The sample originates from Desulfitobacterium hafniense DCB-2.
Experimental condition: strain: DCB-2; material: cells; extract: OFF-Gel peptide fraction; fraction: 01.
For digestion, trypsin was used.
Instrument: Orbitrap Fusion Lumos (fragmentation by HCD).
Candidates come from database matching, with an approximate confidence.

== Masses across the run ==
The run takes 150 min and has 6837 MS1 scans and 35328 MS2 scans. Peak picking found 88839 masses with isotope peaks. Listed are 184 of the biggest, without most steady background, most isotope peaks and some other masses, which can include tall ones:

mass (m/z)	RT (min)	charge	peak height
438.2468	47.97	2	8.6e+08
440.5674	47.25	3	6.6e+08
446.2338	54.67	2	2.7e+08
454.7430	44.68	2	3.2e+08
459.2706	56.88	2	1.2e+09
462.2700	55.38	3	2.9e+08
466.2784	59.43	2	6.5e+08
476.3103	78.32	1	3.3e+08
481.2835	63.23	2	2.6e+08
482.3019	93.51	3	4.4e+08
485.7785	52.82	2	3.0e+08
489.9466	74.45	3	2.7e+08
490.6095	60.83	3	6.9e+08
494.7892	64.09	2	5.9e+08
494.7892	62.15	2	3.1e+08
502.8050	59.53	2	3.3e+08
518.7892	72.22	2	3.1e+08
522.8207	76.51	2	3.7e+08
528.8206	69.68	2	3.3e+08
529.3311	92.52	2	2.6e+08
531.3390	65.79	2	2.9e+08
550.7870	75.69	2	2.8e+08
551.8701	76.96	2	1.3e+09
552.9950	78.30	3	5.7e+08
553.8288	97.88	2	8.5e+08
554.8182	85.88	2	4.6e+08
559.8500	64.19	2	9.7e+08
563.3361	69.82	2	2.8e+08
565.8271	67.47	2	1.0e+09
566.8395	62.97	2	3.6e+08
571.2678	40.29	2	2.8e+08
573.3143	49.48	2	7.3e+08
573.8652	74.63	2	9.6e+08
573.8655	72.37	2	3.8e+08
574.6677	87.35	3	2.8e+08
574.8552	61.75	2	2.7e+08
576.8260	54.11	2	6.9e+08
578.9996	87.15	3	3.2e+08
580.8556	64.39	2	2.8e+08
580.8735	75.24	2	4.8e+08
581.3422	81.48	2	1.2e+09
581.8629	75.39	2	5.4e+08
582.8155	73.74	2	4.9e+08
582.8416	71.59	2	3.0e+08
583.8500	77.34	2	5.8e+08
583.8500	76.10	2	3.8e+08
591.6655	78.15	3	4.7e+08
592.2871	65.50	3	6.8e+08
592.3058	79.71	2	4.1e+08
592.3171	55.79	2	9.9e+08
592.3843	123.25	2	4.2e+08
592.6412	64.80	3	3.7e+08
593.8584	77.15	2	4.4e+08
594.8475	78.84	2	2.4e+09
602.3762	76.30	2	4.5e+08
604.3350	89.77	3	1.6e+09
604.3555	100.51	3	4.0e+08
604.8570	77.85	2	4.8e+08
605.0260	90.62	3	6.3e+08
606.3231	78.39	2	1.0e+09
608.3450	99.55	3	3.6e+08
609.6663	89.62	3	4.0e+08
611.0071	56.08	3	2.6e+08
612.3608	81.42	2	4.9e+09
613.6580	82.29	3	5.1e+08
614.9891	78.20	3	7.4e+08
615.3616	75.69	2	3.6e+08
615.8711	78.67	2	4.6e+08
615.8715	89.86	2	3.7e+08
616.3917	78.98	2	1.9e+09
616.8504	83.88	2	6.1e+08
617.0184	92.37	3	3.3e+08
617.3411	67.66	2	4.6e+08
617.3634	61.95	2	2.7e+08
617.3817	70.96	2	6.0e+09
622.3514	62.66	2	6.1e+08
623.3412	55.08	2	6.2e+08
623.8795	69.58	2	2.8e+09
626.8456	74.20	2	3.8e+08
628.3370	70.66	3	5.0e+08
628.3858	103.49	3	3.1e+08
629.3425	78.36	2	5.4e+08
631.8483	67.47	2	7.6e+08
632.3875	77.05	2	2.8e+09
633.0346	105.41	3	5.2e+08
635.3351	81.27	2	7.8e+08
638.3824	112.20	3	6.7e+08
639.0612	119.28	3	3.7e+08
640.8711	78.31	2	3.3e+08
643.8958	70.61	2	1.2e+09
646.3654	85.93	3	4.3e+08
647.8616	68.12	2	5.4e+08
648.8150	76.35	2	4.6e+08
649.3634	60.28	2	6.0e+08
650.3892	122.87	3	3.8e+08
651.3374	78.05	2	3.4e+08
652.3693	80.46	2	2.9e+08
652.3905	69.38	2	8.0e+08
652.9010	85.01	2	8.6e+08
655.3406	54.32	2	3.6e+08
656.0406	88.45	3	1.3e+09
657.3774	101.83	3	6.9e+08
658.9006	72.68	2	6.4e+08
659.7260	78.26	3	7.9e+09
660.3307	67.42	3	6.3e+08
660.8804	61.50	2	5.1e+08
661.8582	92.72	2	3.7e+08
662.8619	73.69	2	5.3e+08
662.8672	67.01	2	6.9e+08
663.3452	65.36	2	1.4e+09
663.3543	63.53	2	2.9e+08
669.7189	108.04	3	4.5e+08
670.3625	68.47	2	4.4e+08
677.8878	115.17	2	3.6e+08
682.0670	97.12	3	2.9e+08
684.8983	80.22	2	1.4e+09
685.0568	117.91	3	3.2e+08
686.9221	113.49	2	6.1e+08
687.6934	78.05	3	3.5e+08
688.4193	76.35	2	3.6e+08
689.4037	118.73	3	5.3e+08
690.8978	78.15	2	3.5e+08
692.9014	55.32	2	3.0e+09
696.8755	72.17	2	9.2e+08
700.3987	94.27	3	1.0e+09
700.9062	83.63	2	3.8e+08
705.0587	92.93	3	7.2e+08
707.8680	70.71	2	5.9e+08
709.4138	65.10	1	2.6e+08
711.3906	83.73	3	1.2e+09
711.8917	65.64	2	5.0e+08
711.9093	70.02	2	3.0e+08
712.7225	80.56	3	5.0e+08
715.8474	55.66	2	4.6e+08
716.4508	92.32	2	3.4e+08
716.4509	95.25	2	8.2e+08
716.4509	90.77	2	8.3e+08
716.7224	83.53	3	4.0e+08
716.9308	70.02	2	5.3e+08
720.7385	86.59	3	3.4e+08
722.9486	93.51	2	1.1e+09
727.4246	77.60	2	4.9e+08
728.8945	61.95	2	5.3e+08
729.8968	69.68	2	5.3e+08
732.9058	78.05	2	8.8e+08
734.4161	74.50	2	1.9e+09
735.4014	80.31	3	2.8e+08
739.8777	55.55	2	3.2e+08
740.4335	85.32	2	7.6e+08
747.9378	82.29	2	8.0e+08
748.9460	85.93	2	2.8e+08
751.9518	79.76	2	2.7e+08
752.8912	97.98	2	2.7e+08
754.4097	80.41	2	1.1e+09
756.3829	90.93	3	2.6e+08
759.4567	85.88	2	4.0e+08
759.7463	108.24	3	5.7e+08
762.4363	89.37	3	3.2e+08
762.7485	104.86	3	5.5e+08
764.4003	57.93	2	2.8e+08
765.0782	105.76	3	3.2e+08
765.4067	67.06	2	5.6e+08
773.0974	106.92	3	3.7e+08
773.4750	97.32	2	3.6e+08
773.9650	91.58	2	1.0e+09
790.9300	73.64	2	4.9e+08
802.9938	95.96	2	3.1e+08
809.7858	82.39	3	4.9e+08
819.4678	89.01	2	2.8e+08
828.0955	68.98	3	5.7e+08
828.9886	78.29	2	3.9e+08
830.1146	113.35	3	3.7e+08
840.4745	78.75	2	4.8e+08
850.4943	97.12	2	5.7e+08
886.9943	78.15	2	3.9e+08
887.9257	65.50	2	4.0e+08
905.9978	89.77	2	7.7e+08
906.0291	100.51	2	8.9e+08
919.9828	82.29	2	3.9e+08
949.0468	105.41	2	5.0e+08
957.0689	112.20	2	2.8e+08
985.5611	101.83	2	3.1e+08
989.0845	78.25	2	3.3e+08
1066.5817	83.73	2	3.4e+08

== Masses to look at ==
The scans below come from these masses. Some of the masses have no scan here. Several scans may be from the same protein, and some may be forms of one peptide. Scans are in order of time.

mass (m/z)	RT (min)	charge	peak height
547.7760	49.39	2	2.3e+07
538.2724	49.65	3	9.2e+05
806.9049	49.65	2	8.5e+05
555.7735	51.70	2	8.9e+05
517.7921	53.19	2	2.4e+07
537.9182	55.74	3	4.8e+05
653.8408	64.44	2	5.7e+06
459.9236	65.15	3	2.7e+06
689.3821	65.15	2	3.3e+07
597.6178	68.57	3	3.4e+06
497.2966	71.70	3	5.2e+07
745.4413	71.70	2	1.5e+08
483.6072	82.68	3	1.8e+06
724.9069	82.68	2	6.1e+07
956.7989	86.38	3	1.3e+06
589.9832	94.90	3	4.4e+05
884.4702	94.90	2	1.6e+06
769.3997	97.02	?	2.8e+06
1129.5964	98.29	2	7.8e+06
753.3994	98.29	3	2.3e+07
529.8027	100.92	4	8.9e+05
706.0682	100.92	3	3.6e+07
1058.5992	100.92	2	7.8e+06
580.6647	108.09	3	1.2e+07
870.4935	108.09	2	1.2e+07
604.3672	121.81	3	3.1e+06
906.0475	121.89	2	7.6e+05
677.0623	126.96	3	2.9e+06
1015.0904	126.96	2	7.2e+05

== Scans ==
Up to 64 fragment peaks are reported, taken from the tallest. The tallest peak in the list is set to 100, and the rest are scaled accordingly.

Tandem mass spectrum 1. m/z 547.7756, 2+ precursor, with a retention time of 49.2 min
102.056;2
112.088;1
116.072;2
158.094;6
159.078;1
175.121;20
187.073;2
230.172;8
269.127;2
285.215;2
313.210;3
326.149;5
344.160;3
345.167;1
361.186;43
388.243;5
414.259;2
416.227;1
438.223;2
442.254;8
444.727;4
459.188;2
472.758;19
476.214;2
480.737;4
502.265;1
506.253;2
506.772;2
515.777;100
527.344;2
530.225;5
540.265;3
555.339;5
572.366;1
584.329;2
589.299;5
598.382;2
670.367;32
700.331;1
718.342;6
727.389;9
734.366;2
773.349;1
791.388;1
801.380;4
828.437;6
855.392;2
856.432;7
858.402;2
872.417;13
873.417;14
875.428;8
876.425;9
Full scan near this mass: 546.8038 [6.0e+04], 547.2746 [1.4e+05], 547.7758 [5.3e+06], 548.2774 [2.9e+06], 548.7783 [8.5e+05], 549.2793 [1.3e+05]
Plausible peptides:
#1 (+229.16)-M(+15.99)ELDGER (0.99)
From: Rubrerythrin (Dhaf_2304, B8FTA1)
Identified fragments: parent-64(2+) (515.777); y3 (361.186); b4-64 (670.367); y1 (175.121); b5-64 (727.389); b2-64 (442.254); cleaved tag (230.172); b6-64 (856.432); y6 (718.342); y1-17 (158.094); y5 (589.299); b3-64 (555.339); y3-17 (344.160); b4 (734.366); y4-17 (459.188); b2 (506.253); y4 (476.214); immonium E (102.056); immonium R-17 (112.088); b5 (791.388); y6-18 (700.331)

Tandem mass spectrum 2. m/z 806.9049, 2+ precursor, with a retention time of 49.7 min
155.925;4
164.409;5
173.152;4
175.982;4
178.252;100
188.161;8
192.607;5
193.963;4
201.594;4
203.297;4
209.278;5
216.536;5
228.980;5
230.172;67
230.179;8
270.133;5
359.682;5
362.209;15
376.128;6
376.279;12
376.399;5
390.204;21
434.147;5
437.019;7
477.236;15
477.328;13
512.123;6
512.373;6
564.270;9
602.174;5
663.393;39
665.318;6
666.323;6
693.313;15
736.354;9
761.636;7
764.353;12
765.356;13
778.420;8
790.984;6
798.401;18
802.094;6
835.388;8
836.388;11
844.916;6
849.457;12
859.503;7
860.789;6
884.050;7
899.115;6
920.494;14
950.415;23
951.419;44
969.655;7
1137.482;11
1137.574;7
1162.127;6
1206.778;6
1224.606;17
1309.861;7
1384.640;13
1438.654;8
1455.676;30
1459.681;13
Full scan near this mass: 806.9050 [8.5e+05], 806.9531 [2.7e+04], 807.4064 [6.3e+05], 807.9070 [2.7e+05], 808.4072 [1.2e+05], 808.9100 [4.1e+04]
Plausible peptides:
#1 (+229.16)-C(+57.02)SSEAADGETK(+229.16) (0.99)
From: Rubrerythrin (Dhaf_2304, B8FTA1)
Identified fragments: cleaved tag (230.172); y4 (663.393); b7 (950.415); b1 (390.204); a1 (362.209); b2 (477.236); b4 (693.313); y7 (920.494); y2 (477.328); y1 (376.279); b5 (764.353); y6 (849.457); b3 (564.270); a5 (736.354); b6 (835.388); y5 (778.420); a4 (665.318)

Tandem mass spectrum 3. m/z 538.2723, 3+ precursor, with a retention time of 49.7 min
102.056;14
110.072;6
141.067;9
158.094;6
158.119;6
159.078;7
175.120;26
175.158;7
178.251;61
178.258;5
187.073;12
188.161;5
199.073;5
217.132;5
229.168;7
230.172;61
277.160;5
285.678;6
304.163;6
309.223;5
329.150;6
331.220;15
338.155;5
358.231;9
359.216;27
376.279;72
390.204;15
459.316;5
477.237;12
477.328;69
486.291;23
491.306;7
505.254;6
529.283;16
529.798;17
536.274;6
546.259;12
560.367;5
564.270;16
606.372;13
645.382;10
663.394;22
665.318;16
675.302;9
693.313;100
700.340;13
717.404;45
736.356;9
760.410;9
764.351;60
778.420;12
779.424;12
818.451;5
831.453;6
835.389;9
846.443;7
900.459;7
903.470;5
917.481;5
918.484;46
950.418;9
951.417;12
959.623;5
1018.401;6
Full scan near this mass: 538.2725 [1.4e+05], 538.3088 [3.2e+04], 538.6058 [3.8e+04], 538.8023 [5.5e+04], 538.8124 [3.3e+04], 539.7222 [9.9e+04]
Same neutral mass as scan 2, in a different charge state and at about the same time. Shared peaks include that scan's b4, b5, b6, b7, y1, y2, y4 and y5.
Plausible peptides:
#1 (+229.16)-C(+57.02)SSEAADGETK(+229.16) (0.99)
From: Rubrerythrin (Dhaf_2304, B8FTA1)
Identified fragments: b4 (693.313); y1 (376.279); y2 (477.328); cleaved tag (230.172); b5 (764.351); y4 (663.394); b3 (564.270); a4 (665.318); b1 (390.204); immonium E (102.056); y3 (606.372); b2 (477.237); AD internal (187.073); y5 (778.420); b3-18 (546.259); y4-18 (645.382); b7 (950.418); b6 (835.389); a5 (736.356); b4-18 (675.302); y5-18 (760.410); AD-28 internal (159.078); a3 (536.274); y6-18 (831.453); y7-17 (903.470); y2-18 (459.316)

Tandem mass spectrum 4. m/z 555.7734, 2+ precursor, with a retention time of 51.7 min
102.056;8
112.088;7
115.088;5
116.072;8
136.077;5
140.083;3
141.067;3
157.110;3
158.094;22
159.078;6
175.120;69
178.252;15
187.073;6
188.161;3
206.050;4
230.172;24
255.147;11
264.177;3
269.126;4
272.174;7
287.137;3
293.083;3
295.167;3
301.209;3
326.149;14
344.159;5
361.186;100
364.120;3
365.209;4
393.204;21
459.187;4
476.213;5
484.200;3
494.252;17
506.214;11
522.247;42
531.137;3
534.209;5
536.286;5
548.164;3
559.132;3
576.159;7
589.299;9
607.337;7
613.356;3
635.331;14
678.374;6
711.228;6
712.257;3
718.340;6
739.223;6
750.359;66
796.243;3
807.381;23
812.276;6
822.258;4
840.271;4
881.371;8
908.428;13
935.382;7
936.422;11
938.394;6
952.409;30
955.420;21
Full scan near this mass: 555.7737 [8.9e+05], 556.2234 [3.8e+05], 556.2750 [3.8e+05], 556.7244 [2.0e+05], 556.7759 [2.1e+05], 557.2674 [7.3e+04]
Relative to scan 1, the neutral mass is about 16.00 Da heavier. The peaks in common include that scan's y1, y3, y4, y5 and y6. Shifted by that mass: that scan's b2 to 522.247, b4 to 750.359, b5 to 807.381.
Plausible peptides:
#1 (+229.16)-M(+31.99)ELDGER (0.90)
From: Rubrerythrin (Dhaf_2304, B8FTA1)
Identified fragments: y3 (361.186); y1 (175.120); b4 (750.359); b2 (522.247); cleaved tag (230.172); b5 (807.381); y1-17 (158.094); b1 (393.204); a2 (494.252); b3 (635.331); a6 (908.428); b6 (936.422); y5 (589.299); immonium E (102.056); immonium R-17 (112.088); a3 (607.337); GE-28 internal (159.078); GE internal (187.073); y6 (718.340); y3-17 (344.159); y4 (476.213); y4-17 (459.187); a1 (365.209); y2-17 (287.137); y1-18 (157.110)

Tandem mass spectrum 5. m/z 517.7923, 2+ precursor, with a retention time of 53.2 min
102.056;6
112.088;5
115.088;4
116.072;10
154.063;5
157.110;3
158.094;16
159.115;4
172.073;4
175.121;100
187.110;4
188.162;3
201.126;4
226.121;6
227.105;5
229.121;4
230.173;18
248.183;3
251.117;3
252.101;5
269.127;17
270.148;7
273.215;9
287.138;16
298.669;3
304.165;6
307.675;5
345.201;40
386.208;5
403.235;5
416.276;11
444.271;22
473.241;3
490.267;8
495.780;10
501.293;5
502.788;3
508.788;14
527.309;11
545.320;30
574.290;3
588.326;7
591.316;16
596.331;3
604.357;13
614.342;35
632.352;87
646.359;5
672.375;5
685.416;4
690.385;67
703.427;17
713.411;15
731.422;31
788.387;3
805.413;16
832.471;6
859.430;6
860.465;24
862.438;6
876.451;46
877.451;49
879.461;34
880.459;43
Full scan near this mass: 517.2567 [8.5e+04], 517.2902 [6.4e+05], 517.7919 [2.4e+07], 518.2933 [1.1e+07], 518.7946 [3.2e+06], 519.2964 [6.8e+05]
Plausible peptides:
#1 (+229.16)-DVTSVER (0.99)
From: GTP diphosphokinase (Dhaf_3609, B8FQT9)
Identified fragments: y1 (175.121); b4 (632.352); y6 (690.385); b1 (345.201); b4-18 (614.342); b5 (731.422); b3 (545.320); b6 (860.465); b2 (444.271); cleaved tag (230.173); a5 (703.427); y2-17 (287.138); y1-17 (158.094); y5 (591.316); b5-18 (713.411); parent-18(2+) (508.788); a4 (604.357); a2 (416.276); b3-18 (527.309); y4 (490.267); immonium E (102.056); y2 (304.165); a6 (832.471); y3 (403.235); y3-17 (386.208); y6-18 (672.375); immonium R-17 (112.088); VT internal (201.126); VE internal (229.121); SV internal (187.110); SV-28 internal (159.115); y4-17 (473.241); y5-17 (574.290); y1-18 (157.110)

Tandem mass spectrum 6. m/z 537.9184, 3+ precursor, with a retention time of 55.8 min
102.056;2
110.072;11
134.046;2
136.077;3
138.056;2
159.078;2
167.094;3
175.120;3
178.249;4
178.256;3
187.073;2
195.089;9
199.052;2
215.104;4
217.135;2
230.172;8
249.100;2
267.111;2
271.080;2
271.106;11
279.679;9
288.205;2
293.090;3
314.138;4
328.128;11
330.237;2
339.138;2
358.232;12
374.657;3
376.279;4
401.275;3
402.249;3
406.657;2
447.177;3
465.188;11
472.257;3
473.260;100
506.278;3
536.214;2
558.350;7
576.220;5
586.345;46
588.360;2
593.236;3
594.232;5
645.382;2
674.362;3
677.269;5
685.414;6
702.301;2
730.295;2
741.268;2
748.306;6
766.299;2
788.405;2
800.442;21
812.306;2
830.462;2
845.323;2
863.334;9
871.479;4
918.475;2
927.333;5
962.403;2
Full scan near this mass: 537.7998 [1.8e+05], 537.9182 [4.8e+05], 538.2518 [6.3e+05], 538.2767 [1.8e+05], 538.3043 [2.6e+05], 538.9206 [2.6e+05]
Plausible peptides:
#1 (+229.16)-QDIVDAM(+15.99)EHGHD (0.99)
From: Adenylate kinase (adk, B8G1Y7)
Identified fragments: b2 (473.260); b3 (586.345); b5 (800.442); b1 (358.232); y3 (328.128); immonium H (110.072); y2 (271.106); y4 (465.188); y8-64 (863.334); HG internal (195.089); cleaved tag (230.172); a3 (558.350); b4 (685.414); y7-64 (748.306); y5-18 (576.220); y5 (594.232); y8 (927.333); y6-64 (677.269); VD internal (215.104); b6 (871.479); HG-28 internal (167.094); y4-18 (447.177); y7-64(2+) (374.657); y7 (812.306); DA-28 internal (159.078); a1 (330.237); EH internal (267.111); EH-18 internal (249.100); y6 (741.268); y9-64 (962.403); immonium E (102.056); y1 (134.046); DA internal (187.073); y7(2+) (406.657)

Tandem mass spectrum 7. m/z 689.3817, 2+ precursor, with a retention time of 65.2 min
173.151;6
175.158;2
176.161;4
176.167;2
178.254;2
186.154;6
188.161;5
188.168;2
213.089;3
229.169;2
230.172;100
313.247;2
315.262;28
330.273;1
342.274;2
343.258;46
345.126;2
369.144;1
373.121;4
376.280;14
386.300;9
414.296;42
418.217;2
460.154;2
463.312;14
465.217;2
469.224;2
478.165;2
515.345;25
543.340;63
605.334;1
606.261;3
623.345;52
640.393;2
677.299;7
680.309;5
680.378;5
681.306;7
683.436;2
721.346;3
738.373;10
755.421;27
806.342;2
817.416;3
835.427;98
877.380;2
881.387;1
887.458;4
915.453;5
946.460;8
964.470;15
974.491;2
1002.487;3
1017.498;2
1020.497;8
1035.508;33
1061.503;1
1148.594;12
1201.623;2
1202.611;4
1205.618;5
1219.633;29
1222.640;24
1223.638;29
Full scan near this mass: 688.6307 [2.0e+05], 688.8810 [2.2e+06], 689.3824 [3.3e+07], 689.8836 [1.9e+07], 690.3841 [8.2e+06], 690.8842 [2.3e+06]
Plausible peptides:
#1 (+229.16)-LAEPDC(+57.02)SK(+229.16) (0.99)
From: Adenylate kinase (adk, B8G1Y7)
Identified fragments: cleaved tag (230.172); y5 (835.427); b3 (543.340); y3 (623.345); b1 (343.258); b2 (414.296); y7 (1035.508); a1 (315.262); b5 (755.421); a3 (515.345); y6 (964.470); y1 (376.280); y2 (463.312); y4 (738.373); a2 (386.300); y6-18 (946.460); b6 (915.453); parent-18(2+) (680.378); PDC(+57.02) internal (373.121); a6 (887.458); b7 (1002.487); PD internal (213.089); y5-18 (817.416); y4-17 (721.346); y5(2+) (418.217); b4 (640.393); a7 (974.491); y7-18 (1017.498); PDC(+57.02)S internal (460.154); y3-18 (605.334)

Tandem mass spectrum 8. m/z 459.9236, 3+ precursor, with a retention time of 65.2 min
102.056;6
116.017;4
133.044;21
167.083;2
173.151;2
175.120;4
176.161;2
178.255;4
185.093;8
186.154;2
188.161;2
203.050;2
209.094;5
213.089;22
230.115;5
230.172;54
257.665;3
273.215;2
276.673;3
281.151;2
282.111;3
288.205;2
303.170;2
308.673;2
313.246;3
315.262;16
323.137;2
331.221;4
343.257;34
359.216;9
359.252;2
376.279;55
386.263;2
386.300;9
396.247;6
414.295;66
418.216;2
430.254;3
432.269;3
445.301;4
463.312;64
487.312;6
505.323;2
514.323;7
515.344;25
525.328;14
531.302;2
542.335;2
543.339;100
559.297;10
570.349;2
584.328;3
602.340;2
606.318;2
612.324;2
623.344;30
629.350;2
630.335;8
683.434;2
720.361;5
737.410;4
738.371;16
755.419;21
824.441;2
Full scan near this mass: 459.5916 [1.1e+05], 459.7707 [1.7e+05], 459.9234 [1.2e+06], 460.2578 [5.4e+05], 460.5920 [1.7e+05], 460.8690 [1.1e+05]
Same neutral mass as scan 7, at another charge and at about the same time. The peaks in common include that scan's b2, b3, b5, y1, y2, y3, y4 and y5(2+).
Plausible peptides:
#1 (+229.16)-LAEPDC(+57.02)SK(+229.16) (0.99)
From: Adenylate kinase (adk, B8G1Y7)
Identified fragments: b3 (543.339); b2 (414.295); y2 (463.312); y1 (376.279); cleaved tag (230.172); b1 (343.257); y3 (623.344); a3 (515.344); PD internal (213.089); immonium C(cam) (133.044); b5 (755.419); y4 (738.371); a1 (315.262); b3-18 (525.328); a2 (386.300); PD-28 internal (185.093); immonium E (102.056); y4-18 (720.361); b5-18 (737.410); y2-18 (445.301); y3-18(2+) (303.170); y5(2+) (418.216); y3-17 (606.318); y1-17 (359.252)

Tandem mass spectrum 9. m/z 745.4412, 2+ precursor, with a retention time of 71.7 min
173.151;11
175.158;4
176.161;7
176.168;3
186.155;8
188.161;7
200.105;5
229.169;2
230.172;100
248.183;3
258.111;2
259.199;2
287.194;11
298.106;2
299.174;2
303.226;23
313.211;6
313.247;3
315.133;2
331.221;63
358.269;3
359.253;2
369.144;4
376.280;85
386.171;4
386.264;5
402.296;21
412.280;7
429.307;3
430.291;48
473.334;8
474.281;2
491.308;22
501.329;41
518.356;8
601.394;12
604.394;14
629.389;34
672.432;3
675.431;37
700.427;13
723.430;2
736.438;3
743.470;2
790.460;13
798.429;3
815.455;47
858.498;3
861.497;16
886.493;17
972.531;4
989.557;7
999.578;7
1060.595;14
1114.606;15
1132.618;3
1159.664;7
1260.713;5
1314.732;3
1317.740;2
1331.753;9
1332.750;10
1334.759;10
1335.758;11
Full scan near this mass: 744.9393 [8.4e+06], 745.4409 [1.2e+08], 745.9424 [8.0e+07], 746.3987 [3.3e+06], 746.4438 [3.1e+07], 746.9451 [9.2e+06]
Plausible peptides:
#1 (+229.16)-TVAQADALDK(+229.16) (0.99)
From: Adenylate kinase (adk, B8G1Y7)
Identified fragments: cleaved tag (230.172); y1 (376.280); b1 (331.221); b2 (430.291); b6 (815.455); b3 (501.329); y4 (675.431); b4 (629.389); a1 (303.226); y2 (491.308); a2 (402.296); b7 (886.493); y6 (861.497); b9 (1114.606); y8 (1060.595); y3 (604.394); y5 (790.460); b5 (700.427); a4 (601.394); a3 (473.334); b2-18 (412.280); b8 (999.578); y7 (989.557); y9 (1159.664); AQ internal (200.105); y7-17 (972.531); AQAD internal (386.171); parent-18(2+) (736.438); a5 (672.432); y1-18 (358.269); b6-17 (798.429); a7 (858.498); QAD internal (315.133); ADA internal (258.111); y1-17 (359.253); VAQ internal (299.174); y2-17 (474.281)

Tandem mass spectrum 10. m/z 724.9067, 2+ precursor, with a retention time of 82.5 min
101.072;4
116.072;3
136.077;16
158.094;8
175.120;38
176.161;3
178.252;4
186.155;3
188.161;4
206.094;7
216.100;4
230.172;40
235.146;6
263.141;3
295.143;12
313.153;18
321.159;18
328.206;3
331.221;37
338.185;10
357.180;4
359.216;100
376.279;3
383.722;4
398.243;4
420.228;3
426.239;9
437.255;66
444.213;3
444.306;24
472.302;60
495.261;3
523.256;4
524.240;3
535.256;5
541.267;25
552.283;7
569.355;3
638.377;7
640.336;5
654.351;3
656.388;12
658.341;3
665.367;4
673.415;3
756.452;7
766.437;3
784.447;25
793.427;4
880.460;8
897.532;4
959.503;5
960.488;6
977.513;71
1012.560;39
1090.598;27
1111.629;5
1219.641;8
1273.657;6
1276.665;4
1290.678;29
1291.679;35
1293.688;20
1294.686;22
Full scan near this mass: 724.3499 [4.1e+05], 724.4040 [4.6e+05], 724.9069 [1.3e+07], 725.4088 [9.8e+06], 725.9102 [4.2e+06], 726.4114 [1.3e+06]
Plausible peptides:
#1 (+229.16)-EIPSQIDVYR (0.99)
From: Rubrerythrin (Dhaf_2304, B8FTA1)
Identified fragments: b1 (359.216); y8 (977.513); y3 (437.255); b2 (472.302); cleaved tag (230.172); b7 (1012.560); y1 (175.120); a1 (331.221); y9 (1090.598); b5 (784.447); PSQID internal (541.267); a2 (444.306); PSQ internal (313.153); y2-17 (321.159); immonium Y (136.077); b4 (656.388); PSQ-18 internal (295.143); y2 (338.185); IPSQ internal (426.239); y1-17 (158.094); y7 (880.460); a5 (756.452); y4 (552.283); b4-18 (638.377); VY-28 internal (235.146); y8-17 (960.488); y4-17 (535.256); b8 (1111.629); PSQIDV internal (640.336); y8-18 (959.503); SQ internal (216.100); y5 (665.367); immonium Q (101.072); QID internal (357.180); y6 (793.427); b6 (897.532); VY internal (263.141); b5-18 (766.437); b3 (569.355); y3-17 (420.228); SQID internal (444.213)

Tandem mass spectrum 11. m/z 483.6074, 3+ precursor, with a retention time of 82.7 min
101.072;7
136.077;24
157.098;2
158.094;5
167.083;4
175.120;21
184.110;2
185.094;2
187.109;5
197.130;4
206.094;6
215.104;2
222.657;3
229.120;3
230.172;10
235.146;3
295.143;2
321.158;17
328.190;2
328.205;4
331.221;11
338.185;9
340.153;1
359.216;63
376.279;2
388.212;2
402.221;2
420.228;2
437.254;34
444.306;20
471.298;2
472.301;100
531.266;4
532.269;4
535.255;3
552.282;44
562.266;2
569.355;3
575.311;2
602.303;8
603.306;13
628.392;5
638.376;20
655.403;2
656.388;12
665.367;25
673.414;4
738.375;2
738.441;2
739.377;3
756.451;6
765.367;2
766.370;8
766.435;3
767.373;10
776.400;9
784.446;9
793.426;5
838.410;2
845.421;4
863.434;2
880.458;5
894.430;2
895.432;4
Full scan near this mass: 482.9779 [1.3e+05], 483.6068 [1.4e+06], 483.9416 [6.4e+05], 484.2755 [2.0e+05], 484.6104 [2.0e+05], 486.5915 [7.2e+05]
Same neutral mass as scan 10, at another charge and at about the same time. Shared peaks include that scan's b5, y1, y2, y3, y4, y5, y6 and y7.
Plausible peptides:
#1 (+229.16)-EIPSQIDVYR (0.99)
From: Rubrerythrin (Dhaf_2304, B8FTA1)
Identified fragments: b2 (472.301); b1 (359.216); y4 (552.282); y3 (437.254); y5 (665.367); immonium Y (136.077); y1 (175.120); b4-18 (638.376); a2 (444.306); y2-17 (321.158); b4 (656.388); a1 (331.221); cleaved tag (230.172); b5 (784.446); y2 (338.185); y6-17 (776.400); immonium Q (101.072); a5 (756.451); y6 (793.426); y7 (880.458); y1-17 (158.094); DV-28 internal (187.109); a4 (628.392); PS-18 internal (167.083); ID internal (229.120); y4-17 (535.255); b5-18 (766.435); b3 (569.355); y7-17 (863.434); y3-17 (420.228); DV internal (215.104); PS internal (185.094); IDV internal (328.190); y6-18(2+) (388.212); PS-28 internal (157.098)

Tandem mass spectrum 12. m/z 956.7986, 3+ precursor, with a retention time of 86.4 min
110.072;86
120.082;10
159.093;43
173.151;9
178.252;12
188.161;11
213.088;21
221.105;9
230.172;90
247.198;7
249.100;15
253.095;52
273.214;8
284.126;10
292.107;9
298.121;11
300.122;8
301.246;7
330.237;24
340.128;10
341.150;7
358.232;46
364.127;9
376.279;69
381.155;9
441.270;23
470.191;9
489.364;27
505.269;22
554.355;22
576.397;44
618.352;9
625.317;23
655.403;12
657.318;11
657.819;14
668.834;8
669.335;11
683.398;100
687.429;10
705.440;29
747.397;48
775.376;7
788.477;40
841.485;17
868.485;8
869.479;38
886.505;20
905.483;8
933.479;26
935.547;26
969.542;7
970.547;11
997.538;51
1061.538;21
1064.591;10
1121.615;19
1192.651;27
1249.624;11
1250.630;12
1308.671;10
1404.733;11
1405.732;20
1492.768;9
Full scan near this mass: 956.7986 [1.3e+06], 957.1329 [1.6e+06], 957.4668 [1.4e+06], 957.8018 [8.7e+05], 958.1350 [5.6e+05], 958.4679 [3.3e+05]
Plausible peptides:
#1 (+229.16)-QM(+15.99)LEWQHDSPDAGEFM(+15.99)ESLK(+229.16) (0.99)
From: GTP diphosphokinase (Dhaf_3609, B8FQT9)
Identified fragments: b4-64 (683.398); cleaved tag (230.172); immonium H (110.072); y1 (376.279); b6-64 (997.538); b4 (747.397); b1 (358.232); y3 (576.397); immonium W (159.093); y5-64 (788.477); b5-64 (869.479); y4 (705.440); y9-64 (1192.651); y2 (489.364); y6-64 (935.547); b5 (933.479); a1 (330.237); b2-64 (441.270); b3-64 (554.355); b2 (505.269); b6 (1061.538); y8-64 (1121.615); b8(2+) 13C (657.819); b8-64 13C (1250.630); y11-64 (1404.733); b8-64 (1249.624); b8(2+) (657.318); y4-18 (687.429); y7-64 (1064.591); HDS internal (340.128); immonium F (120.082); PDA internal (284.126); b3 (618.352); PDAGE internal (470.191); QHD internal (381.155); a5 (905.483); DSP internal (300.122); PDAG internal (341.150)

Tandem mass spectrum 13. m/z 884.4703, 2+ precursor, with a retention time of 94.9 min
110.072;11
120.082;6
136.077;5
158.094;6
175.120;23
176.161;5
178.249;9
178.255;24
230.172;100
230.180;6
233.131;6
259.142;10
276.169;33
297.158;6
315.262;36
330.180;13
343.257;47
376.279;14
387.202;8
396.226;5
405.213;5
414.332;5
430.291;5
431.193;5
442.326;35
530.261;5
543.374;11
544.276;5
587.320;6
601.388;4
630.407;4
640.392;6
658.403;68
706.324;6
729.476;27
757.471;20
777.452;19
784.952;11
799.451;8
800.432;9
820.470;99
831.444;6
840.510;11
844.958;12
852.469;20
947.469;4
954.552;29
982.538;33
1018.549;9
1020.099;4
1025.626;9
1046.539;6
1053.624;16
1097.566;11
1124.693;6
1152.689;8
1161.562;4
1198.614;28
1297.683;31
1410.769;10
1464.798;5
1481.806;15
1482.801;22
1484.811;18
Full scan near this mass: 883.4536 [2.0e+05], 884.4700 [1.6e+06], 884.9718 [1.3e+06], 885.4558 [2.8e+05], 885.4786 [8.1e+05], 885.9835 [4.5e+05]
Plausible peptides:
#1 (+229.16)-LVTDVM(+15.99)NVVM(+15.99)ETR (0.99)
From: GTP diphosphokinase (Dhaf_3609, B8FQT9)
Identified fragments: cleaved tag (230.172); b4 (658.403); b1 (343.257); a1 (315.262); b2 (442.326); y2 (276.169); b7-64 (954.552); a5 (729.476); y1 (175.120); b5 (757.471); parent-64(2+) (852.469); b8-64 (1053.624); b6-64 (840.510); b3 (543.374); y2-17 (259.142); b7 (1018.549); y7-64 (800.432); y3-18 (387.202); b9-64 (1152.689); b4-18 (640.392); y5-64 (587.320); y1-17 (158.094); y9-64 (1046.539); a2 (414.332); y3 (405.213); a4 (630.407); y10-64 (1161.562); y8-64 (947.469)

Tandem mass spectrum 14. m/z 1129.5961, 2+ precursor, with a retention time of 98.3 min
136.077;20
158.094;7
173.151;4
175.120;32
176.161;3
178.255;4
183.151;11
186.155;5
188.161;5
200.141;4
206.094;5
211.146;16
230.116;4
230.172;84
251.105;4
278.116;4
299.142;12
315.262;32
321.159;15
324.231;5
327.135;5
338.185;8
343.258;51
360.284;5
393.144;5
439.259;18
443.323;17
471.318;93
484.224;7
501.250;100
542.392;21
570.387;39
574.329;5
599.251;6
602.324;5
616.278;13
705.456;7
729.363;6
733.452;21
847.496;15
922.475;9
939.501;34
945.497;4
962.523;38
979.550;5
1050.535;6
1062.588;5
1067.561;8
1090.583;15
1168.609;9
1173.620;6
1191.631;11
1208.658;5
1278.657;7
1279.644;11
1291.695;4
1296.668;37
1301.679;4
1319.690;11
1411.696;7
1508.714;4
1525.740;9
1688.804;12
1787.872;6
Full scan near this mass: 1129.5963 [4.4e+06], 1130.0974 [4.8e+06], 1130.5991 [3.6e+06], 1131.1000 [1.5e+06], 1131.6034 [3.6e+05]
Plausible peptides:
#1 (+229.16)-LQVYNDQTQPLIDYYR (0.99)
From: Adenylate kinase (adk, B8G1Y7)
Identified fragments: y3 (501.250); b2 (471.318); cleaved tag (230.172); b1 (343.258); b3 (570.387); b6 (962.523); y10 (1296.668); y7 (939.501); y1 (175.120); a1 (315.262); a3 (542.392); b4 (733.452); immonium Y (136.077); PLID internal (439.259); a2 (443.323); PL internal (211.146); y2-17 (321.159); b5 (847.496); b7 (1090.583); y4 (616.278); YY-28 internal (299.142); y13 (1688.804); y10-17 (1279.644); PL-28 internal (183.151); b8 (1191.631); b9 (1319.690); y7-17 (922.475); y12 (1525.740); y9 (1168.609); y2 (338.185); y8 (1067.561); y1-17 (158.094); y11 (1411.696); y3-17 (484.224); a4 (705.456); y10-18 (1278.657); b8-18 (1173.620); y4-17 (599.251); y5 (729.363); y8-17 (1050.535); y14 (1787.872); YND internal (393.144); PLI internal (324.231); PLIDY internal (602.324); a7 (1062.588); YY internal (327.135); y12-17 (1508.714); a9 (1291.695); YN internal (278.116); b6-17 (945.497); QT internal (230.116); b9-18 (1301.679)

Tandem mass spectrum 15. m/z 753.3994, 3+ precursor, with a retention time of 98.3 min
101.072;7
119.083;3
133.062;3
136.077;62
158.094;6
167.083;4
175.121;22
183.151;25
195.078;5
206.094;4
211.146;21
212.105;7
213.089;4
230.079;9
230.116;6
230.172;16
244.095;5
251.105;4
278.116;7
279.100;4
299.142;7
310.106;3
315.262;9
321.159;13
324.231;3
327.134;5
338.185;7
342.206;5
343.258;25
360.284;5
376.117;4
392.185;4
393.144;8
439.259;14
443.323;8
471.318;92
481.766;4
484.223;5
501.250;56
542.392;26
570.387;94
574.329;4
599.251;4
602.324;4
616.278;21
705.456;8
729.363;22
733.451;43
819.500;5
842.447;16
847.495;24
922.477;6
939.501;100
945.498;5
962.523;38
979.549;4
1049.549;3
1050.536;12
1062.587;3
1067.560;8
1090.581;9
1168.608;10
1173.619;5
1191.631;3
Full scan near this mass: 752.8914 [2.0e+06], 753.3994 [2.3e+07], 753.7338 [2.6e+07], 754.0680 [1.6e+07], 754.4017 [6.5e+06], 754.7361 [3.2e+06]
The same neutral mass as scan 14, at another charge and at about the same time. Shared peaks include that scan's y1, y2, y3, y4, y5, y7, y8 and y9.
Plausible peptides:
#1 (+229.16)-LQVYNDQTQPLIDYYR (0.99)
From: Adenylate kinase (adk, B8G1Y7)
Identified fragments: y7 (939.501); b3 (570.387); b2 (471.318); immonium Y (136.077); y3 (501.250); b4 (733.451); b6 (962.523); a3 (542.392); b1 (343.258); PL-28 internal (183.151); b5 (847.495); y5 (729.363); y1 (175.121); y4 (616.278); PL internal (211.146); cleaved tag (230.172); y6 (842.447); PLID internal (439.259); y2-17 (321.159); y8-17 (1050.536); y9 (1168.608); b7 (1090.581); ND internal (230.079); a1 (315.262); a2 (443.323); y8 (1067.560); a4 (705.456); YND internal (393.144); YN internal (278.116); QT-18 internal (212.105); y2 (338.185); YY-28 internal (299.142); immonium Q (101.072); QT internal (230.116); y1-17 (158.094); y7-17 (922.477); DQ internal (244.095); y3-17 (484.223); LID internal (342.206); YY internal (327.134); b8-18 (1173.619); b6-17 (945.498); a5 (819.500); y4-17 (599.251); PLIDY internal (602.324); DY-28 internal (251.105); DY internal (279.100); IDY internal (392.185); PLI internal (324.231); a7 (1062.587); y8-18 (1049.549); b8 (1191.631)

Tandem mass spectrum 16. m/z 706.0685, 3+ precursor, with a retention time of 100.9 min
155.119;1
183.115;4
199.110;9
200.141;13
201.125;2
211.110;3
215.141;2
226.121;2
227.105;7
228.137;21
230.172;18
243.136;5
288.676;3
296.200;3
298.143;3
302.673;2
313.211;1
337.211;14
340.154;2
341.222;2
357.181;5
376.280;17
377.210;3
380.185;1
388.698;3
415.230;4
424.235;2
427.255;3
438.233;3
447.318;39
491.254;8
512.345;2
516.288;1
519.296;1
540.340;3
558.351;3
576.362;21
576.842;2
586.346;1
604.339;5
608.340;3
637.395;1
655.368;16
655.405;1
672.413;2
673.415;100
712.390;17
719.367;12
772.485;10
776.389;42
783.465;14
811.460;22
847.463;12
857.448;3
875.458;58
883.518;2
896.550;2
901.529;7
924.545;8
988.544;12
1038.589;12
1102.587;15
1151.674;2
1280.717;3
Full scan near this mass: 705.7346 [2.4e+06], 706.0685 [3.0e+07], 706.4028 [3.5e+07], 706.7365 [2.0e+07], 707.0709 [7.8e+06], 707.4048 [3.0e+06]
Plausible peptides:
#1 (+229.16)-M(+15.99)NLDGVINIEVPEAK(+229.16) (0.99)
From: Adenylate kinase (adk, B8G1Y7)
Identified fragments: y4 (673.415); b6 (875.458); b5 (776.389); y2 (447.318); b6-64 (811.460); NL internal (228.137); y3 (576.362); cleaved tag (230.172); b5-64 (712.390); y1 (376.280); b4-64 (655.368); b8 (1102.587); y4(2+) (337.211); NL-28 internal (200.141); b8-64 (1038.589); b4 (719.367); b7 (988.544); a6 (847.463); y5 (772.485); PE-28 internal (199.110); b7-64 (924.545); b2 (491.254); PE internal (227.105); y6 (901.529); NIE internal (357.181); b3 (604.339); IE internal (243.136); y3-18 (558.351); b2-64 (427.255); b10-64 (1280.717); PEA internal (298.143); b3-64 (540.340); b1 (377.210); b6-18 (857.448); INI internal (341.222); IE-28 internal (215.141); b9-64 (1151.674); y6-18 (883.518); y4-18 (655.405)

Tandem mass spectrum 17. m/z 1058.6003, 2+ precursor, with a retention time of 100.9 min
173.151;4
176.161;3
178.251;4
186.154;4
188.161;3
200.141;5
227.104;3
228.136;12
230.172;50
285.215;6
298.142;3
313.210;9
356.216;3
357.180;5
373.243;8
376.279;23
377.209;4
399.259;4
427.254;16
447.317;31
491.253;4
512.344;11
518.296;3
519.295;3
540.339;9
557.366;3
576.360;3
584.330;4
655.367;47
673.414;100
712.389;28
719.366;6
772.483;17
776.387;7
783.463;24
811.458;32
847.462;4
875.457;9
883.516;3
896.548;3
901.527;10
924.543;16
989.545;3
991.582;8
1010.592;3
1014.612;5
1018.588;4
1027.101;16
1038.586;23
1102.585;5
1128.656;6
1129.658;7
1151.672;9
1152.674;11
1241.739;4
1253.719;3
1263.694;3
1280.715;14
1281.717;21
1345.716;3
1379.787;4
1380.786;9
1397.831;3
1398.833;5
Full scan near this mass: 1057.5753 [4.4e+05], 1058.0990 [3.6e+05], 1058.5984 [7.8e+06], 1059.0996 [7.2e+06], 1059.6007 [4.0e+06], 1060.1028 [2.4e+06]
Same neutral mass as scan 16, at another charge and at about the same time. Shared peaks include that scan's b6, b8, y1, y2, y3, y4, y5 and y6.
Plausible peptides:
#1 (+229.16)-M(+15.99)NLDGVINIEVPEAK(+229.16) (0.99)
From: Adenylate kinase (adk, B8G1Y7)
Identified fragments: y4 (673.414); cleaved tag (230.172); b4-64 (655.367); b6-64 (811.458); y2 (447.317); b5-64 (712.389); y1 (376.279); b8-64 (1038.586); b10-64 13C (1281.717); y5 (772.483); b2-64 (427.254); b7-64 (924.543); b10-64 (1280.715); b9-64 13C (1152.674); y6 (901.527); b6 (875.457); b3-64 (540.339); b9-64 (1151.672); b5 (776.387); y8 13C (1129.658); y8 (1128.656); b4 (719.366); NIE internal (357.180); b8 (1102.585); y7 (1014.612); y11 13C (1398.833); b1 (377.209); y9 (1241.739); a6 (847.462); b2 (491.253); b11-64 (1379.787); PEA internal (298.142); y3 (576.360); y11 (1397.831); y6-18 (883.516)

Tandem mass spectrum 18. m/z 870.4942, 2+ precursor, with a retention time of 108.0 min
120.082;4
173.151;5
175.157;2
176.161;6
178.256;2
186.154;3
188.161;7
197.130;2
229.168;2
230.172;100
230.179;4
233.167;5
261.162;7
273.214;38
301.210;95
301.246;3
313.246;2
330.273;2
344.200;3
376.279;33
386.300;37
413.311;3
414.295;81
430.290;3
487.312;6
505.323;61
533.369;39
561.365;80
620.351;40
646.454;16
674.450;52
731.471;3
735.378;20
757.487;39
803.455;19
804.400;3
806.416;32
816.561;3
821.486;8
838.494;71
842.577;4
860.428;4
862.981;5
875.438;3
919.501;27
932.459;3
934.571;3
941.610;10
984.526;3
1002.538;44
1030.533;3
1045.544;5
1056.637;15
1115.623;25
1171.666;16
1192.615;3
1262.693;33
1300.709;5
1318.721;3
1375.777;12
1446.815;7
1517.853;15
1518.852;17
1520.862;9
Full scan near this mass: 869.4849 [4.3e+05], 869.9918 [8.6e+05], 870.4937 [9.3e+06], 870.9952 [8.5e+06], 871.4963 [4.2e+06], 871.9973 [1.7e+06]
Plausible peptides:
#1 (+229.16)-AIFLM(+15.99)LADDEK(+229.16) (0.99)
From: Rubrerythrin (Dhaf_2304, B8FTA1)
Identified fragments: cleaved tag (230.172); b1 (301.210); b2 (414.295); b3 (561.365); parent-64(2+) (838.494); y2 (505.323); b4 (674.450); y7-64 (1002.538); y3 (620.351); b5-64 (757.487); a3 (533.369); a1 (273.214); a2 (386.300); y9-64 (1262.693); y1 (376.279); y5 (806.416); y6 (919.501); y8-64 (1115.623); y4 (735.378); a4 (646.454); b9-64 (1171.666); b8-64 (1056.637); y10-64 (1375.777); b7-64 (941.610); b5 (821.486); IF internal (261.162); y2-18 (487.312); IF-28 internal (233.167); b10-64 (1300.709); immonium F (120.082); b6 (934.571)

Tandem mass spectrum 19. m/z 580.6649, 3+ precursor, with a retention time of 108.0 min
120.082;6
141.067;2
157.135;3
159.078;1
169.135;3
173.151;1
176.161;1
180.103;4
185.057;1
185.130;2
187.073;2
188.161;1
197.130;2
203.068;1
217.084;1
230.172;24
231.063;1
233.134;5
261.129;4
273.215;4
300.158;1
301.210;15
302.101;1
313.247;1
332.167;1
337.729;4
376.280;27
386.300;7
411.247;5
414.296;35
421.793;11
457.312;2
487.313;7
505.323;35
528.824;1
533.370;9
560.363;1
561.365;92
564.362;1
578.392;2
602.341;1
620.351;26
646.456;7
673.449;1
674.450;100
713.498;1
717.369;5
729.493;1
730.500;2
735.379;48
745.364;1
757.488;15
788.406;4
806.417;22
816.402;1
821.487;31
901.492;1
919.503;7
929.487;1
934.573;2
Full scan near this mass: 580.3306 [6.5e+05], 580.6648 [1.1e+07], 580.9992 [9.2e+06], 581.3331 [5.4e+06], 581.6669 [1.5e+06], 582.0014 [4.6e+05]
The same neutral mass as scan 18, at another charge and at about the same time. Recurring here: that scan's b5, b6, y1, y2, y3, y4, y5 and y6.
Plausible peptides:
#1 (+229.16)-AIFLM(+15.99)LADDEK(+229.16) (0.99)
From: Rubrerythrin (Dhaf_2304, B8FTA1)
Identified fragments: b4 (674.450); b3 (561.365); y4 (735.379); b2 (414.296); y2 (505.323); b5 (821.487); y1 (376.280); y3 (620.351); cleaved tag (230.172); y5 (806.417); b5-64 (757.488); b1 (301.210); a3 (533.370); y6 (919.503); a2 (386.300); y2-18 (487.313); a4 (646.456); immonium F (120.082); y4-18 (717.369); LM(+15.99)-28 internal (233.134); a1 (273.215); LM(+15.99) internal (261.129); y5-18 (788.406); LA-28 internal (157.135); LA internal (185.130); AD internal (187.073); b6 (934.573); ADD internal (302.101); DD internal (231.063); AD-28 internal (159.078); y3-18 (602.341); DD-28 internal (203.068); M(+15.99)LA internal (332.167); y6-18 (901.492); LAD internal (300.158)

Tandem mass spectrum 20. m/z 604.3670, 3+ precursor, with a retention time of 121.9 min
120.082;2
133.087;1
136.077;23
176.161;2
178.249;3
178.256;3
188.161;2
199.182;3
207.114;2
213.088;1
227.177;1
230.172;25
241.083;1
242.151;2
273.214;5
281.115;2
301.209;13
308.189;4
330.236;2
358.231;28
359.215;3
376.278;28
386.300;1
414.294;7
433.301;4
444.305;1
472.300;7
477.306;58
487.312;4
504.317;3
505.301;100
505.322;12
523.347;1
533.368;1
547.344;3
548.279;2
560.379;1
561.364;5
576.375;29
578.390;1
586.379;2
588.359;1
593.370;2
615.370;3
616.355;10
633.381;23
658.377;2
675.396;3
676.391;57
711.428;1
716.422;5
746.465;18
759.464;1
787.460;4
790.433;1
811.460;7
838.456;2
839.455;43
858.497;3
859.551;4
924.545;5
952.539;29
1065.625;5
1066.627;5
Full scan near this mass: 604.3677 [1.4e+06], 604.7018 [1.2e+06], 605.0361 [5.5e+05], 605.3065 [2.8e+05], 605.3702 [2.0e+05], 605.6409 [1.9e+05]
Plausible peptides:
#1 (+229.16)-ALFDYLILQEK(+229.16) (0.99)
From: Rubrerythrin (Dhaf_2304, B8FTA1)
Identified fragments: b4 (676.391); b5 (839.455); b6 (952.539); y1 (376.278); cleaved tag (230.172); immonium Y (136.077); y3 (633.381); y4 (746.465); b1 (301.209); y2 (505.322); y3-17 (616.355); a5 (811.460); b2 (414.294); a1 (273.214); a6 (924.545); b3 (561.364); b7 13C (1066.627); b7 (1065.625); y3-18(2+) (308.189); y5 (859.551); y2-18 (487.312); LI-28 internal (199.182); y3-18 (615.370); immonium F (120.082); LQ internal (242.151); b4-18 (658.377); LI internal (227.177); a2 (386.300); a3 (533.368)

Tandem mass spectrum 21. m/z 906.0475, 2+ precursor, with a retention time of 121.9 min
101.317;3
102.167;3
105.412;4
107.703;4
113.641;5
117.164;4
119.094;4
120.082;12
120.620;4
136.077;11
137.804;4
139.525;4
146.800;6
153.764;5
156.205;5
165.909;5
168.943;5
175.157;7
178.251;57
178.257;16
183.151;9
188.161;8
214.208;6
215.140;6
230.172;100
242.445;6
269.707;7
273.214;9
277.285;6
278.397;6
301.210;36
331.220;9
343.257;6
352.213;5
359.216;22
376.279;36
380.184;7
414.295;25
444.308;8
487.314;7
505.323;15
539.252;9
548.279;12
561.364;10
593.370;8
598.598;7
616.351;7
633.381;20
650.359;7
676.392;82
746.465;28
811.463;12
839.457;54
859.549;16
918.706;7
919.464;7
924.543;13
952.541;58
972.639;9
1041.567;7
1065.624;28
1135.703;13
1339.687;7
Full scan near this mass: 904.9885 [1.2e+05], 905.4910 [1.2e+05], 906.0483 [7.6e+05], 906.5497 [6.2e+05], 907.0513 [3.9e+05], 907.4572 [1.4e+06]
The same neutral mass as scan 20, in a different charge state and at about the same time. The peaks in common include that scan's b5, b6, b7, y1, y2, y3, y4 and y5.
Plausible peptides:
#1 (+229.16)-ALFDYLILQEK(+229.16) (0.99)
From: Rubrerythrin (Dhaf_2304, B8FTA1)
Identified fragments: cleaved tag (230.172); b4 (676.392); b6 (952.541); b5 (839.457); b1 (301.210); y1 (376.279); b7 (1065.624); y4 (746.465); b2 (414.295); y3 (633.381); y5 (859.549); y2 (505.323); a6 (924.543); y7 (1135.703); immonium F (120.082); a5 (811.463); immonium Y (136.077); b3 (561.364); a1 (273.214); y6 (972.639); LFDY internal (539.252); y3-17 (616.351); y2-18 (487.314)

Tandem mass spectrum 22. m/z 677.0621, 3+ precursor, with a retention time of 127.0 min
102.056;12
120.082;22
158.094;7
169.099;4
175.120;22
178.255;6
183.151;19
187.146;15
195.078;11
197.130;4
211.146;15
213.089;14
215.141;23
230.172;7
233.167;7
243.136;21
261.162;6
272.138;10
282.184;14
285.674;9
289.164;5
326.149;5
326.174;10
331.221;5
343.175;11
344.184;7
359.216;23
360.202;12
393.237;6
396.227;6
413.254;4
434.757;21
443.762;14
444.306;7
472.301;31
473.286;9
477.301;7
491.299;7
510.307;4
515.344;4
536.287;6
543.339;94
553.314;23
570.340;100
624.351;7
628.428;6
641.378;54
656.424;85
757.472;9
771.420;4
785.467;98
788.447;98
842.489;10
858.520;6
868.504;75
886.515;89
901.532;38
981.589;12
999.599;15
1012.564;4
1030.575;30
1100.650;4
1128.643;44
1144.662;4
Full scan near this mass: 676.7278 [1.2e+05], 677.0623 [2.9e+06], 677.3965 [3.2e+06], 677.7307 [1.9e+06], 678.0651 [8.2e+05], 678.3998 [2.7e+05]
Plausible peptides:
#1 (+229.16)-EIALETLEIFAPLANR (0.99)
From: GTP diphosphokinase (Dhaf_3609, B8FQT9)
Identified fragments: y5 (570.340); y7 (788.447); b5 (785.467); b3 (543.339); b6 (886.515); b4 (656.424); b6-18 (868.504); y6 (641.378); b8 (1128.643); y8 (901.532); b2 (472.301); y9 (1030.575); b1 (359.216); TL internal (215.141); y5-17 (553.314); y1 (175.120); immonium F (120.082); LE internal (243.136); PL-28 internal (183.151); TL-28 internal (187.146); PL internal (211.146); b7 (999.599); APL internal (282.184); y3 (360.202); b7-18 (981.589); immonium E (102.056); y3-17 (343.175); y2-17 (272.138); LET-18 internal (326.174); y4 (473.286); y5(2+) (285.674); a5 (757.472); cleaved tag (230.172); IF-28 internal (233.167); LET internal (344.184); a2 (444.306); y1-17 (158.094); y6-17 (624.351); a4 (628.428); PLAN internal (396.227); a6 (858.520); IF internal (261.162); a1 (331.221); y2 (289.164); a3 (515.344); y9-18 (1012.564); AP internal (169.099); a8 (1100.650); y7-17 (771.420); TL-18 internal (197.130)

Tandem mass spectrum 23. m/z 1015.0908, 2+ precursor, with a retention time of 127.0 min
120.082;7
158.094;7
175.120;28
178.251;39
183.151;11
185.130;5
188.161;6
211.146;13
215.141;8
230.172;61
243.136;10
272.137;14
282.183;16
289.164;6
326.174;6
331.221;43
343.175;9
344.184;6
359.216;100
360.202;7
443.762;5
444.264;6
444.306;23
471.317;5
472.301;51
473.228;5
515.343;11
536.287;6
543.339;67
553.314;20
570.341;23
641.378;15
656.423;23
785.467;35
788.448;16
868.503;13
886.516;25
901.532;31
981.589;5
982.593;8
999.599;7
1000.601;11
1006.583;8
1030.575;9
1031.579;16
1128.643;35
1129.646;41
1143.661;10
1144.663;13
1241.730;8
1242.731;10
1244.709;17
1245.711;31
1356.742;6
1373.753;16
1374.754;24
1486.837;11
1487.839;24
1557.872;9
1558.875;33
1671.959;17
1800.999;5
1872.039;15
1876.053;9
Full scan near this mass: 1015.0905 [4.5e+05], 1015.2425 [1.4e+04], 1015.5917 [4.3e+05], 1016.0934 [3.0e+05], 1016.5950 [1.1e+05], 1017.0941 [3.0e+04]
Same neutral mass as scan 22, in a different charge state and at about the same time. Recurring here: that scan's y1, y2, y3, y5, y6, y7, y8 and y9.
Plausible peptides:
#1 (+229.16)-EIALETLEIFAPLANR (0.99)
From: GTP diphosphokinase (Dhaf_3609, B8FQT9)
Identified fragments: b1 (359.216); b3 (543.339); cleaved tag (230.172); b2 (472.301); a1 (331.221); b8 13C (1129.646); b8 (1128.643); b5 (785.467); y8 (901.532); y1 (175.120); b6 (886.516); y12 13C (1374.754); y5 (570.341); b4 (656.423); a2 (444.306); y5-17 (553.314); y11 (1244.709); y7 (788.448); y12 (1373.753); APL internal (282.183); y6 (641.378); y2-17 (272.137); y10 13C (1144.663); b6-18 (868.503); PL internal (211.146); a3 (515.343); y13 (1486.837); PL-28 internal (183.151); LE internal (243.136); y10 (1143.661); b9 13C (1242.731); y3-17 (343.175); y9 (1030.575); y14 (1557.872); b9 (1241.730); parent-17(2+) (1006.583); TL internal (215.141); immonium F (120.082); b7 (999.599); y3 (360.202); y1-17 (158.094); LET internal (344.184); y2 (289.164); LET-18 internal (326.174); b7-18 (981.589); IA internal (185.130); ETLE internal (473.228)

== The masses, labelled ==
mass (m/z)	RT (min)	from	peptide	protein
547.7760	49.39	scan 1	(+229.16)-M(+15.99)ELDGER	Rubrerythrin (B8FTA1)
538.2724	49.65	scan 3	(+229.16)-C(+57.02)SSEAADGETK(+229.16)	Rubrerythrin (B8FTA1)
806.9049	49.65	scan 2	(+229.16)-C(+57.02)SSEAADGETK(+229.16)	Rubrerythrin (B8FTA1)
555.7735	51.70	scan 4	(+229.16)-M(+31.99)ELDGER	Rubrerythrin (B8FTA1)
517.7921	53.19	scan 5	(+229.16)-DVTSVER	GTP diphosphokinase (B8FQT9)
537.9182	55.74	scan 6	(+229.16)-QDIVDAM(+15.99)EHGHD	adk
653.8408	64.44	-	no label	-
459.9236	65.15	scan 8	(+229.16)-LAEPDC(+57.02)SK(+229.16)	adk
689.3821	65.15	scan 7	(+229.16)-LAEPDC(+57.02)SK(+229.16)	adk
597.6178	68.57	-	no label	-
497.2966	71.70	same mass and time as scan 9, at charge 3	(+229.16)-TVAQADALDK(+229.16)	adk
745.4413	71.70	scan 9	(+229.16)-TVAQADALDK(+229.16)	adk
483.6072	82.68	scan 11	(+229.16)-EIPSQIDVYR	Rubrerythrin (B8FTA1)
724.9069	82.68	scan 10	(+229.16)-EIPSQIDVYR	Rubrerythrin (B8FTA1)
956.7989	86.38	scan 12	(+229.16)-QM(+15.99)LEWQHDSPDAGEFM(+15.99)ESLK(+229.16)	GTP diphosphokinase (B8FQT9)
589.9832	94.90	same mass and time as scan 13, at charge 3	(+229.16)-LVTDVM(+15.99)NVVM(+15.99)ETR	GTP diphosphokinase (B8FQT9)
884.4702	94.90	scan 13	(+229.16)-LVTDVM(+15.99)NVVM(+15.99)ETR	GTP diphosphokinase (B8FQT9)
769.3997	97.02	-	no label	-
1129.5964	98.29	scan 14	(+229.16)-LQVYNDQTQPLIDYYR	adk
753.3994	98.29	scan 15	(+229.16)-LQVYNDQTQPLIDYYR	adk
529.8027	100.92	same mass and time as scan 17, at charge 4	(+229.16)-M(+15.99)NLDGVINIEVPEAK(+229.16)	adk
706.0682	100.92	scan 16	(+229.16)-M(+15.99)NLDGVINIEVPEAK(+229.16)	adk
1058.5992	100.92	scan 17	(+229.16)-M(+15.99)NLDGVINIEVPEAK(+229.16)	adk
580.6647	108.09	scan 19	(+229.16)-AIFLM(+15.99)LADDEK(+229.16)	Rubrerythrin (B8FTA1)
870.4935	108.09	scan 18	(+229.16)-AIFLM(+15.99)LADDEK(+229.16)	Rubrerythrin (B8FTA1)
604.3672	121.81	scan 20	(+229.16)-ALFDYLILQEK(+229.16)	Rubrerythrin (B8FTA1)
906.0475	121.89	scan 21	(+229.16)-ALFDYLILQEK(+229.16)	Rubrerythrin (B8FTA1)
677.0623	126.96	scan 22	(+229.16)-EIALETLEIFAPLANR	GTP diphosphokinase (B8FQT9)
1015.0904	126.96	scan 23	(+229.16)-EIALETLEIFAPLANR	GTP diphosphokinase (B8FQT9)

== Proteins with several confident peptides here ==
- Scans 1, 2, 3, 4, 10, 11, 18, 19, 20 and 21: 5 peptides of Rubrerythrin (Dhaf_2304, B8FTA1). These scans cover residues 10-16, 32-42, 84-93 and 109-130 of its 161 residues.
- Scans 5, 12, 13, 22 and 23: 4 peptides of GTP diphosphokinase (Dhaf_3609, B8FQT9). These scans cover residues 155-170, 360-379, 660-672 and 714-720 of its 726 residues.
- Scans 6, 7, 8, 9, 14, 15, 16 and 17: 5 peptides of Adenylate kinase (adk, B8G1Y7). These scans cover residues 72-79, 89-98, 105-119, 172-187 and 206-217 of its 217 residues.